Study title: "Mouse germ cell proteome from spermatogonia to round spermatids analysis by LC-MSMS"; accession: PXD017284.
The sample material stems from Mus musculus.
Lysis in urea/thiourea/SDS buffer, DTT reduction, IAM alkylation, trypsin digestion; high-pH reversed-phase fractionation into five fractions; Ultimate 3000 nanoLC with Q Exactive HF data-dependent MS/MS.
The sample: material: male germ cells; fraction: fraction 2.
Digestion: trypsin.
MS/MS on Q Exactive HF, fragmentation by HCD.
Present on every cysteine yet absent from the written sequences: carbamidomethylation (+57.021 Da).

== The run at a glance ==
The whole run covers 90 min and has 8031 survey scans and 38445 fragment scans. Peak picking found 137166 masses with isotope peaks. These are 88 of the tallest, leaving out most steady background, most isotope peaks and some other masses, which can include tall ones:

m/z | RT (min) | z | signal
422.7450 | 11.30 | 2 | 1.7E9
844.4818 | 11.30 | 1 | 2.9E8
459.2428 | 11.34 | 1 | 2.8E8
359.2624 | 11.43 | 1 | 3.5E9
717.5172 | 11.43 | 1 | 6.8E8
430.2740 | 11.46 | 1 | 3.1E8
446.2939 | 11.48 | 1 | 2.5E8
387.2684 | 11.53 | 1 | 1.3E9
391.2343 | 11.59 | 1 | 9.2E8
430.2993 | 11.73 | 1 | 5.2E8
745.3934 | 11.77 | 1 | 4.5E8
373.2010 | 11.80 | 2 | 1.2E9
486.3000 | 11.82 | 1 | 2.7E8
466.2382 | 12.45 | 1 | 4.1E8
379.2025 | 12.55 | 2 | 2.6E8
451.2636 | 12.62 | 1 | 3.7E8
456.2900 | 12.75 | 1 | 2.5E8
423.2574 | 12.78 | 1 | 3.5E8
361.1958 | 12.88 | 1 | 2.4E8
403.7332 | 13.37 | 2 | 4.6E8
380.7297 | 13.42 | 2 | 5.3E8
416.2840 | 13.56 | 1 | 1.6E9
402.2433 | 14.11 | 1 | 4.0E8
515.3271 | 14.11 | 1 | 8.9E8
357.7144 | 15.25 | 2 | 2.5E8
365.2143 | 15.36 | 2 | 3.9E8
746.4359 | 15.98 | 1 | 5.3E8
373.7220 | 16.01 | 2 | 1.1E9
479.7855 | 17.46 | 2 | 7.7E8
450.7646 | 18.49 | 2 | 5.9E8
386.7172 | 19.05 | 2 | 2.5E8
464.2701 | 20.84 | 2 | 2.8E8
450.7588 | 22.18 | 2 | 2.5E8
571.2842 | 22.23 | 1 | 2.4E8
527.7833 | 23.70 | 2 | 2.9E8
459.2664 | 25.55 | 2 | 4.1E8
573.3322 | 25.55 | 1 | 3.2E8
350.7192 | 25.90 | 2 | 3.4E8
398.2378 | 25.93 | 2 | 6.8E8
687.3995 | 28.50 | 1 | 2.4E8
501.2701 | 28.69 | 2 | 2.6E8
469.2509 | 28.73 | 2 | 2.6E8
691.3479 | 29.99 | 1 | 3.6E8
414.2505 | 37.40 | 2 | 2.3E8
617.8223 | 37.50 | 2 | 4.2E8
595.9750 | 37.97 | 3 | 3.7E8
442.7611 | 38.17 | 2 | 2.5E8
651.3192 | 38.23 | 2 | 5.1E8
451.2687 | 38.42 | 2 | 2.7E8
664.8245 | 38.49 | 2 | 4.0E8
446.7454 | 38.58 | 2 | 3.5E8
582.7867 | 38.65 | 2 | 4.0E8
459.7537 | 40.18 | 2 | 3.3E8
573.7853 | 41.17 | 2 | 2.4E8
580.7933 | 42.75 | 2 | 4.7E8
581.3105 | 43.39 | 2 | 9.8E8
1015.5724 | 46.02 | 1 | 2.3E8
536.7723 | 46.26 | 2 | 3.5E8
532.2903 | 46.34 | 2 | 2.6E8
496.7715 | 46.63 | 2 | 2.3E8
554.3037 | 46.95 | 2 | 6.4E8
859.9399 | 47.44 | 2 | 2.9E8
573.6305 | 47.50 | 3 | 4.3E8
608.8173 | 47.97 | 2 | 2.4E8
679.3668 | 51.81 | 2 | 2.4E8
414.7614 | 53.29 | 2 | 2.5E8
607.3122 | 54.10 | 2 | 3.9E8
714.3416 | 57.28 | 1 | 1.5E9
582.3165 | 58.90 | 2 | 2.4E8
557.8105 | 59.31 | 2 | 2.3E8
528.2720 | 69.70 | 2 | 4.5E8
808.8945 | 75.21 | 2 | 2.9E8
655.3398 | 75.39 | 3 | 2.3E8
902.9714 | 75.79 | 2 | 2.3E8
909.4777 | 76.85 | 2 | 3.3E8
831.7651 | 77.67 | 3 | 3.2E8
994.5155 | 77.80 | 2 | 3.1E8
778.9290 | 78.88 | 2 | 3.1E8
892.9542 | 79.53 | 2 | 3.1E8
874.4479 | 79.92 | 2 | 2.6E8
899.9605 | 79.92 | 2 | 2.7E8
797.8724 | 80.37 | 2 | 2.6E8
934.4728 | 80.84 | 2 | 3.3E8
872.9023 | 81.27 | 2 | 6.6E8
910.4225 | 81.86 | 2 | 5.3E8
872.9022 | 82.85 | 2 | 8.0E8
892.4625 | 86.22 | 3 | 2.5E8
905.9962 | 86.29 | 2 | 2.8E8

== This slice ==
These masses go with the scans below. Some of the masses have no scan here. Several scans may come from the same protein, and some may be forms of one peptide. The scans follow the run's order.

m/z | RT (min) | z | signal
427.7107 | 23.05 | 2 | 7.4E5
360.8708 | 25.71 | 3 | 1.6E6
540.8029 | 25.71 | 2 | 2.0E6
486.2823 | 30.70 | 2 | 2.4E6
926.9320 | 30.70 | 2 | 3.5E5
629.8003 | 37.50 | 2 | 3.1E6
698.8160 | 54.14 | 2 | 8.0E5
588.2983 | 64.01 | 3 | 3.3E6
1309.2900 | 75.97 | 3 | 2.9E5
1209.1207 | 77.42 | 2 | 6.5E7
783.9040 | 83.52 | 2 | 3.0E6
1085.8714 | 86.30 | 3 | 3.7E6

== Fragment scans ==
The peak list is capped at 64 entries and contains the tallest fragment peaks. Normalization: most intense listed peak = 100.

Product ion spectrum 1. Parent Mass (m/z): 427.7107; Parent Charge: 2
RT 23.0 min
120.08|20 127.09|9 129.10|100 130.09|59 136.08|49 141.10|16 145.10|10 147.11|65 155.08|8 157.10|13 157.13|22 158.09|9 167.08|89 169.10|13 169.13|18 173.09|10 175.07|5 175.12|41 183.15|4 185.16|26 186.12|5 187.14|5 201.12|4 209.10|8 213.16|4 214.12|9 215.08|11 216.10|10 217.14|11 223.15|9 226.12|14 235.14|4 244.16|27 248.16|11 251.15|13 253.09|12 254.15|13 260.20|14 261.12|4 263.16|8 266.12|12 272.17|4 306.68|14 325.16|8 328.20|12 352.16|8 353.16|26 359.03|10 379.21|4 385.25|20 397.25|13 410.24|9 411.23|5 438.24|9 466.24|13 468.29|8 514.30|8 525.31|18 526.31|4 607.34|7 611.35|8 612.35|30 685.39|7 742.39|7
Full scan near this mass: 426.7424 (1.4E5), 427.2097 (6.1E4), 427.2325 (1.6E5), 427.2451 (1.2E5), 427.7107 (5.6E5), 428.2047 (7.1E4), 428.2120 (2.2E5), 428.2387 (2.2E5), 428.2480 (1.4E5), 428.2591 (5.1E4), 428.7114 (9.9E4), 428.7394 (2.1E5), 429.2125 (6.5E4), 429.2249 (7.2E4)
First choice: [Gln->pyro-Glu]-QMSGAHIK, probability 0.99
Annotated peaks: 147.11 = y1 | 260.20 = y2 | 397.25 = y3 | 468.29 = y4 | 525.31 = y5 | 263.16 = y5^2 | 612.35 = y6 | 306.68 = y6^2 | 129.10 = y1-18 | 130.09 = y1-17 | 215.08 = a2 | 216.10 = internal SGA | 266.12 = internal GAH | 353.16 = internal SGAH | 379.21 = internal GAHI

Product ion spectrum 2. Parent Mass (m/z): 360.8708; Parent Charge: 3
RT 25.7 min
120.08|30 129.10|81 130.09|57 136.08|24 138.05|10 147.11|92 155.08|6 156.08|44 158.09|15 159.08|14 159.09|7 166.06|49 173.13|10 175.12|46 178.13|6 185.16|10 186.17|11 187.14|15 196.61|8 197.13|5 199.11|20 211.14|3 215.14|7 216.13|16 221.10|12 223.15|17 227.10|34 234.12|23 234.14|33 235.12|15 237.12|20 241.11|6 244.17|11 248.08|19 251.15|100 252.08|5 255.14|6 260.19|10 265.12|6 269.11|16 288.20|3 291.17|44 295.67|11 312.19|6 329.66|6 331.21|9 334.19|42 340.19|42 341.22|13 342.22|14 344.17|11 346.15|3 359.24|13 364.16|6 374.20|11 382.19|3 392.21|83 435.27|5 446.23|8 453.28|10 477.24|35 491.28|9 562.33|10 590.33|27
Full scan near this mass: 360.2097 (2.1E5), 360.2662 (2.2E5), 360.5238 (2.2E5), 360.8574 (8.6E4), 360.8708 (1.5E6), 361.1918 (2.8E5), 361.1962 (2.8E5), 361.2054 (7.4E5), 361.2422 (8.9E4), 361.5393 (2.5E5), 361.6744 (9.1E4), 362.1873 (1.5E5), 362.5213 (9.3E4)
First choice: IHPELVTGSK, probability 0.99
Annotated peaks: 147.11 = y1 | 234.14 = y2 | 291.17 = y3 | 392.21 = y4 | 196.61 = y4^2 | 491.28 = y5 | 251.15 = b2 | 477.24 = b4 | 590.33 = b5 | 129.10 = y1-18 | 130.09 = y1-17 | 216.13 = y2-18 | 374.20 = y4-18 | 223.15 = a2 | 562.33 = a5 | 159.08 = internal TG | 199.11 = internal PE-28 | 227.10 = internal PE | 340.19 = internal PEL | 346.15 = internal HPE-18 | 364.16 = internal HPE

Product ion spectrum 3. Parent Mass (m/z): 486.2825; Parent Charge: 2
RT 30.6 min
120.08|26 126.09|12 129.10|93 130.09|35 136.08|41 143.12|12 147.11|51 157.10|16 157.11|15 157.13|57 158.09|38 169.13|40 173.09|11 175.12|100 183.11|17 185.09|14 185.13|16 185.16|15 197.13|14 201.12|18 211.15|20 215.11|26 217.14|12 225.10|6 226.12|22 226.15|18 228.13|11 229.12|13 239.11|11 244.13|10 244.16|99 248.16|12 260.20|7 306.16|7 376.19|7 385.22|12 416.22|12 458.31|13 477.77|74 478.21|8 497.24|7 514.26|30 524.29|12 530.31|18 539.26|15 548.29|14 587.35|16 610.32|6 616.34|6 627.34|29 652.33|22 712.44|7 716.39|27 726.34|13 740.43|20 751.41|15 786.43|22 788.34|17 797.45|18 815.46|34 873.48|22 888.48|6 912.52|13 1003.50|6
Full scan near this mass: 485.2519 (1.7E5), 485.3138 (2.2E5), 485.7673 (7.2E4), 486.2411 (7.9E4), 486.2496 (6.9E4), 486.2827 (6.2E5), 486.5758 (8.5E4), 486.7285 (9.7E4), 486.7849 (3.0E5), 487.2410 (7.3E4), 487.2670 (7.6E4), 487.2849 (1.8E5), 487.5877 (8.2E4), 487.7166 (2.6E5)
First choice: RVEELLGR, probability 0.99
Annotated peaks: 175.12 = y1 | 458.31 = y4 | 587.35 = y5 | 716.39 = y6 | 815.46 = y7 | 385.22 = b3 | 514.26 = b4 | 627.34 = b5 | 740.43 = b6 | 797.45 = b7 | 157.11 = y1-18 | 158.09 = y1-17 | 215.11 = y2-17 | 497.24 = b4-17 | 610.32 = b5-17 | 712.44 = a6 | 477.77 = precursor-17^2

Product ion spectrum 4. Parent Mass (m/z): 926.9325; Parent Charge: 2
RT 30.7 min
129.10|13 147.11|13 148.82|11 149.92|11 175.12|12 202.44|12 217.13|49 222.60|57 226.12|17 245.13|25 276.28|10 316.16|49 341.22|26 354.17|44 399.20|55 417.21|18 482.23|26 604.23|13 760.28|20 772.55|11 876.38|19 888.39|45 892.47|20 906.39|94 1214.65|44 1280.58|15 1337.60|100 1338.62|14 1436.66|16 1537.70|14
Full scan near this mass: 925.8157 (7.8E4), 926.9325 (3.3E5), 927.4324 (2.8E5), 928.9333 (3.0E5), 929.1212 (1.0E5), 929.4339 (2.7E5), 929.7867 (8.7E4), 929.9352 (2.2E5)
First choice: PFATVGSSSTSGEGTQPSR, probability 0.90
Annotated peaks: 175.12 = y1 | 1280.58 = y13 | 1337.60 = y14 | 1436.66 = y15 | 1537.70 = y16 | 245.13 = b2 | 316.16 = b3 | 417.21 = b4 | 399.20 = b4-18 | 217.13 = a2 | 226.12 = internal QP

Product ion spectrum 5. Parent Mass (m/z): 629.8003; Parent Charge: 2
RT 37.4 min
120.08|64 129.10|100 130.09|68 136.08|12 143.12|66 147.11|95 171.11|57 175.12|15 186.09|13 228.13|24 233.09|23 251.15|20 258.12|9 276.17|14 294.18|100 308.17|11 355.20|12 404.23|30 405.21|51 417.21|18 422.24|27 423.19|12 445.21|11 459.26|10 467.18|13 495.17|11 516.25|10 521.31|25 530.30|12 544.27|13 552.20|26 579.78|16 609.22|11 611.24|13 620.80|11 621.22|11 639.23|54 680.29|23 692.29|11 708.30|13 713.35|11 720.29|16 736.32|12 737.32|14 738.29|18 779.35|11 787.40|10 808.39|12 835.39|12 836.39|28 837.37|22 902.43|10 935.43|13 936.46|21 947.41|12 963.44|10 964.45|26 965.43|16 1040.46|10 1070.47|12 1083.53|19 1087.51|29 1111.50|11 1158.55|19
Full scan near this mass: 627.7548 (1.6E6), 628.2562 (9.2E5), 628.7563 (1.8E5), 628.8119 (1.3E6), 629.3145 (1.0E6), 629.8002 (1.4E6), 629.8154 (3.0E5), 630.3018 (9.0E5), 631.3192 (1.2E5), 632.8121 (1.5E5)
First choice: VAGQDGSVVQFK with an aluminium ion in place of three protons (+23.958 Da) (unlocalised), probability 0.90
Annotated peaks: 147.11 = y1 | 294.18 = y2 | 422.24 = y3 | 521.31 = y4 | 171.11 = b2 | 228.13 = b3 | 495.17 = b5 | 552.20 = b6 | 639.23 = b7 | 738.29 = b8 | 837.37 = b9 | 129.10 = y1-18 | 130.09 = y1-17 | 276.17 = y2-18 | 404.23 = y3-18 | 405.21 = y3-17 | 1070.47 = y10-18 | 621.22 = b7-18 | 720.29 = b8-18 | 947.41 = b10-18 | 143.12 = a2 | 467.18 = a5 | 620.80 = precursor-18^2 | 186.09 = internal GQ | 120.08 = F immonium

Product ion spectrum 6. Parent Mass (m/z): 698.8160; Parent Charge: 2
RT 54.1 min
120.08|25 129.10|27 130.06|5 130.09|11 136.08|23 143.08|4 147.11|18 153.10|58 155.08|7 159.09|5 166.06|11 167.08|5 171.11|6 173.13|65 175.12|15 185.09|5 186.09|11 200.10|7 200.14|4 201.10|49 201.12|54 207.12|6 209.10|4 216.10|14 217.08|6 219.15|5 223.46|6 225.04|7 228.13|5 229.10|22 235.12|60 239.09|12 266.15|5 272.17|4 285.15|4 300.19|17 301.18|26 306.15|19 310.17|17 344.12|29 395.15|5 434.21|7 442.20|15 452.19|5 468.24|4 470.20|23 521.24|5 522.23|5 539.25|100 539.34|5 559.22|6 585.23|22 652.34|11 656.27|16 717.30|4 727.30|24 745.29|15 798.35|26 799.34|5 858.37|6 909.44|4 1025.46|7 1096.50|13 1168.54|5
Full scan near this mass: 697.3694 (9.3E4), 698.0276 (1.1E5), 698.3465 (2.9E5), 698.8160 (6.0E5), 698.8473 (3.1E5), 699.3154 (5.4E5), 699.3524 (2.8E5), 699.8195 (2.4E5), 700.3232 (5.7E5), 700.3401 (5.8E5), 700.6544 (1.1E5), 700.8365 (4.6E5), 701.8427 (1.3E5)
First choice: PMDSQWIPHAQS, probability 0.99
Annotated peaks: 442.20 = y4 | 539.25 = y5 | 652.34 = y6 | 1168.54 = y10 | 229.10 = b2 | 344.12 = b3 | 559.22 = b5 | 745.29 = b6 | 858.37 = b7 | 216.10 = y2-18 | 217.08 = y2-17 | 521.24 = y5-18 | 522.23 = y5-17 | 201.10 = a2 | 717.30 = a6 | 306.15 = internal PHA | 434.21 = internal PHAQ | 159.09 = W immonium

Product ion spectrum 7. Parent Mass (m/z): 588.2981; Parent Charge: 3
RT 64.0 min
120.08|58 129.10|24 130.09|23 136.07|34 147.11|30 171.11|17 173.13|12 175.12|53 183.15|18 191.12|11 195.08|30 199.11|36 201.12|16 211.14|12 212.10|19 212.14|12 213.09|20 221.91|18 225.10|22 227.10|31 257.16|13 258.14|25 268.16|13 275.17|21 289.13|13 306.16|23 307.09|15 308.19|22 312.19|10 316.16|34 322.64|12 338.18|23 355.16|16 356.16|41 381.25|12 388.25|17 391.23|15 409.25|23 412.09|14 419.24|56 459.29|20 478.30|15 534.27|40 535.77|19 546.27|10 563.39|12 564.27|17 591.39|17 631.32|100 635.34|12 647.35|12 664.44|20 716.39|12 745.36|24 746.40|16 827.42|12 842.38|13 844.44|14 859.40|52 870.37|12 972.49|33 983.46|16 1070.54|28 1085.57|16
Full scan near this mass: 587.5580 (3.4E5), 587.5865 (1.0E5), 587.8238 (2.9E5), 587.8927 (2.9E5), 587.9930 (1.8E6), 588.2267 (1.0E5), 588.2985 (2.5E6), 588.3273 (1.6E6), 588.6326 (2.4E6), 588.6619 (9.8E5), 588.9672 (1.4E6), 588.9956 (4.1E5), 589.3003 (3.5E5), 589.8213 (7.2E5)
First choice: NPEISHLLNNPDIMR, probability 0.99
Annotated peaks: 175.12 = y1 | 306.16 = y2 | 419.24 = y3 | 534.27 = y4 | 631.32 = y5 | 316.16 = y5^2 | 745.36 = y6 | 859.40 = y7 | 972.49 = y8 | 1085.57 = y9 | 212.10 = b2 | 289.13 = y2-17 | 842.38 = y7-17 | 195.08 = b2-17 | 338.18 = internal ISH | 564.27 = internal PEISH
Looks chimeric with: LGLPPLTPEQQEALQK (3+, m/z 587.99): 147.11 = y1 | 171.11 = b2 | 275.17 = y2 | 381.25 = b4 | 388.25 = y3 | 459.29 = y4 | 478.30 = b5 | 591.39 = b6 | 716.39 = y6 | 844.44 = y7 | 1070.54 = y9

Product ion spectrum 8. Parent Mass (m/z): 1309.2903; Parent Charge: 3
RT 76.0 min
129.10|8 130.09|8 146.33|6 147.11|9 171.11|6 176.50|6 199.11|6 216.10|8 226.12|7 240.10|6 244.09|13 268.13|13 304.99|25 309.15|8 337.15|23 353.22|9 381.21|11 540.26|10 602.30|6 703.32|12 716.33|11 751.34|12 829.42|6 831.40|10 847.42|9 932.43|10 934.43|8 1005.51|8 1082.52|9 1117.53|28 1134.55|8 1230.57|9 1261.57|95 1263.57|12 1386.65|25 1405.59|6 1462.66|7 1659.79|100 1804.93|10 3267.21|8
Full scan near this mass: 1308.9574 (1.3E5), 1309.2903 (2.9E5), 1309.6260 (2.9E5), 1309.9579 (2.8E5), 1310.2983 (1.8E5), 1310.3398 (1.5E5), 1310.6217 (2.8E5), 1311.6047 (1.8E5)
First choice: EPQPPNALSAEQSTSLADQSTLPTSLPMTTQYTYEK with an M+1 precursor, probability 0.90
Annotated peaks: 147.11 = y1 | 540.26 = y4 | 703.32 = y5 | 831.40 = y6 | 932.43 = y7 | 1261.57 = y10 | 1659.79 = y14 | 847.42 = b8 | 1005.51 = b10 | 1134.55 = b11 | 129.10 = y1-18 | 130.09 = y1-17 | 337.15 = b3-18 | 716.33 = b7-18 | 829.42 = b8-18 | 1117.53 = b11-17 | 199.11 = a2 | 216.10 = internal QS | 226.12 = internal PQ | 244.09 = internal DQ | 309.15 = internal PPN

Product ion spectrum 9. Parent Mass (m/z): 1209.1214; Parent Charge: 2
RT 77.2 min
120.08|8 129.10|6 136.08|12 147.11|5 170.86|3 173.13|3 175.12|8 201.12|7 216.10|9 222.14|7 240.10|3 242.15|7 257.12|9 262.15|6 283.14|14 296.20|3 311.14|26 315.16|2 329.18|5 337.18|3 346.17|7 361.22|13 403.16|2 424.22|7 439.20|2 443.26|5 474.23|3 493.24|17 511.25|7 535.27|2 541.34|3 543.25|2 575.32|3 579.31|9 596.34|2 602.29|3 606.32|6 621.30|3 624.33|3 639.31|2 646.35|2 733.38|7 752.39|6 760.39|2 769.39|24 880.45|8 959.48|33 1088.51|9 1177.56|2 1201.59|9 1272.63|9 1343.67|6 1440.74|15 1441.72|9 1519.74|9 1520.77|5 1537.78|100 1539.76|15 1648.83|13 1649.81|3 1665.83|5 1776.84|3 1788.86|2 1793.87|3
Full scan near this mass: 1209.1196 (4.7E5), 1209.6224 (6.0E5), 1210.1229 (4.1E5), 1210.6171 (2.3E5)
First choice: YFISLQQPPAALEPESAVDVSR, probability 0.90
Annotated peaks: 175.12 = y1 | 262.15 = y2 | 361.22 = y3 | 575.32 = y5 | 646.35 = y6 | 733.38 = y7 | 959.48 = y9 | 1088.51 = y10 | 1201.59 = y11 | 1272.63 = y12 | 1343.67 = y13 | 1440.74 = y14 | 1537.78 = y15 | 769.39 = y15^2 | 1665.83 = y16 | 1793.87 = y17 | 311.14 = b2 | 424.22 = b3 | 511.25 = b4 | 624.33 = b5 | 752.39 = b6 | 880.45 = b7 | 1520.77 = y15-17 | 760.39 = y15-18^2 | 1648.83 = y16-17 | 493.24 = b4-18 | 606.32 = b5-18 | 1441.72 = b13-17 | 283.14 = a2 | 596.34 = a5 | 173.13 = internal IS-28 | 201.12 = internal IS | 242.15 = internal LQ | 257.12 = internal QQ | 329.18 = internal SLQ | 337.18 = internal PPAA | 579.31 = internal PPAALE | 120.08 = F immonium | 136.08 = Y immonium

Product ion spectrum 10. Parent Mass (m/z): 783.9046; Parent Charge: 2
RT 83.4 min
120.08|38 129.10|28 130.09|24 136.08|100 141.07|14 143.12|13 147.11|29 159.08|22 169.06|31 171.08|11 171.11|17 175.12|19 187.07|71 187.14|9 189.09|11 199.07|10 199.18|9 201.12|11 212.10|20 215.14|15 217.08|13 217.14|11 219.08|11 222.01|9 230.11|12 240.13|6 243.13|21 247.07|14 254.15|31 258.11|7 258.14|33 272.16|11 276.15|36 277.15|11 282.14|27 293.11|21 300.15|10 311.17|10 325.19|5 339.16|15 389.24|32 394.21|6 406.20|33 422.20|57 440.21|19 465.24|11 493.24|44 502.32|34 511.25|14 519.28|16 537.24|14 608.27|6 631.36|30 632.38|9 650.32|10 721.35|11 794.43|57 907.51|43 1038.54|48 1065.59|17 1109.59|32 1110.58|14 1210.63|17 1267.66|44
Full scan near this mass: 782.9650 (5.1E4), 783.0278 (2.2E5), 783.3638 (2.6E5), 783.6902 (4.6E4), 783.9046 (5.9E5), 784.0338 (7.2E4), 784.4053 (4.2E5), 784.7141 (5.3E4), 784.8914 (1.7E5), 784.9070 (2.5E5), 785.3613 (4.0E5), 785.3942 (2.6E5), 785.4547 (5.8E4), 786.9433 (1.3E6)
First choice: EGLGTAMLYELIEK, probability 0.99
Annotated peaks: 147.11 = y1 | 276.15 = y2 | 389.24 = y3 | 502.32 = y4 | 631.36 = y5 | 794.43 = y6 | 907.51 = y7 | 1038.54 = y8 | 1109.59 = y9 | 1210.63 = y10 | 1267.66 = y11 | 187.07 = b2 | 300.15 = b3 | 129.10 = y1-18 | 130.09 = y1-17 | 258.14 = y2-18 | 169.06 = b2-18 | 282.14 = b3-18 | 339.16 = b4-18 | 440.21 = b5-18 | 511.25 = b6-18 | 159.08 = a2 | 272.16 = a3 | 143.12 = internal GL-28 | 171.11 = internal GL | 212.10 = internal GTA-18 | 215.14 = internal EL-28 | 230.11 = internal GTA | 243.13 = internal EL | 277.15 = internal LY | 293.11 = internal YE | 406.20 = internal LYE | 519.28 = internal LYEL | 537.24 = internal MLYE | 136.08 = Y immonium

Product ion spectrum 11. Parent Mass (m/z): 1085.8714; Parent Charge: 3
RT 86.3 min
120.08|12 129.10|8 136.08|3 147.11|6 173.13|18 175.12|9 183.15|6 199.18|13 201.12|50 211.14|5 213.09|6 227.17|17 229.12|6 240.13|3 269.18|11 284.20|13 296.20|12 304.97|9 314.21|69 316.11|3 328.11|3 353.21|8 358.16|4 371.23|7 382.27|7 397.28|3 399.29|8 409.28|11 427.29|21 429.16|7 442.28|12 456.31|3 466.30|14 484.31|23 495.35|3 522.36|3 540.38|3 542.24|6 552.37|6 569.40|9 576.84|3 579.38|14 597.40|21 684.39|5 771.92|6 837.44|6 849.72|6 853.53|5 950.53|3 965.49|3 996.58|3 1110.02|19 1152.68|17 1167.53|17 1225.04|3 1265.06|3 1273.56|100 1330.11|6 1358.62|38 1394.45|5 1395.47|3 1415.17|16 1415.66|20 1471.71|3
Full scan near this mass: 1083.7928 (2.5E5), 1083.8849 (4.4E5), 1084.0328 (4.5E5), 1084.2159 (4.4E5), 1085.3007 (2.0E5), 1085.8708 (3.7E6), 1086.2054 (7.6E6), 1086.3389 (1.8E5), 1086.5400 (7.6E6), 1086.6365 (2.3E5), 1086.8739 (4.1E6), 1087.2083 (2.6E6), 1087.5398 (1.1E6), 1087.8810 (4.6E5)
First choice: SLLILGIPDDCEEEEFQDAVEAALRPLGR, probability 0.99
Annotated peaks: 175.12 = y1 | 442.28 = y4 | 853.53 = y8 | 1152.68 = y11 | 576.84 = y11^2 | 771.92 = y14^2 | 965.49 = y17^2 | 1110.02 = y19^2 | 1167.53 = y20^2 | 1225.04 = y21^2 | 1273.56 = y22^2 | 1330.11 = y23^2 | 1358.62 = y24^2 | 1415.17 = y25^2 | 1471.71 = y26^2 | 201.12 = b2 | 314.21 = b3 | 427.29 = b4 | 540.38 = b5 | 597.40 = b6 | 1265.06 = y22-17^2 | 296.20 = b3-18 | 409.28 = b4-18 | 522.36 = b5-18 | 579.38 = b6-18 | 173.13 = a2 | 399.29 = a4 | 569.40 = a6 | 183.15 = internal IP-28 | 199.18 = internal LL-28 | 211.14 = internal IP | 213.09 = internal PD | 227.17 = internal LL | 229.12 = internal VE | 284.20 = internal ILG | 328.11 = internal PDD | 397.28 = internal LILG | 120.08 = F immonium

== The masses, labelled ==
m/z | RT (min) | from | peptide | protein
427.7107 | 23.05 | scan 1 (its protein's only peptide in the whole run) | [Gln->pyro-Glu]-QMSGAHIK | Pcbp4 (rests on one peptide)
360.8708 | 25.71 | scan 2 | IHPELVTGSK | Tsc1
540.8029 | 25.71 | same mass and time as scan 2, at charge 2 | IHPELVTGSK | Tsc1
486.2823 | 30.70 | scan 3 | RVEELLGR | Stat5b
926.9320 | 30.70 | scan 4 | PFATVGSSSTSGEGTQPSR | Ubqln2
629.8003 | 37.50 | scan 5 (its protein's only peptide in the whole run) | VAGQDGSVVQFK and an aluminium ion in place of three protons (+23.958 Da), position not fixed by the fragments | Sumo3 (or a close relative) (rests on one peptide)
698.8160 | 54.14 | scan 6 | PMDSQWIPHAQS | Stat5b
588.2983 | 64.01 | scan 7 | NPEISHLLNNPDIMR | Ubqln2
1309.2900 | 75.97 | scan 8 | EPQPPNALSAEQSTSLADQSTLPTSLPMTTQYTYEK with an M+1 precursor | Rnf25
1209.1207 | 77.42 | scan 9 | YFISLQQPPAALEPESAVDVSR | Rnf25
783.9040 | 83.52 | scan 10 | EGLGTAMLYELIEK | Rnf25
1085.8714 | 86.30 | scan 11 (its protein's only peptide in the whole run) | SLLILGIPDDCEEEEFQDAVEAALRPLGR | Pnma6e (rests on one peptide)

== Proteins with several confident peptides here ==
- Scans 3 and 6: 2 peptides of Signal transducer and activator of transcription 5B (Stat5b, P42232). These scans cover residues 767-786 of its 786 residues.
- Scans 4 and 7: 2 peptides of Ubiquilin-2 (Ubqln2, Q9QZM0). These scans cover residues 229-243 and 302-320 of its 638 residues.
- Scans 8, 9 and 10: 3 peptides of E3 ubiquitin-protein ligase RNF25 (Rnf25, Q9QZR0). These scans cover residues 106-119 and 258-315 of its 456 residues.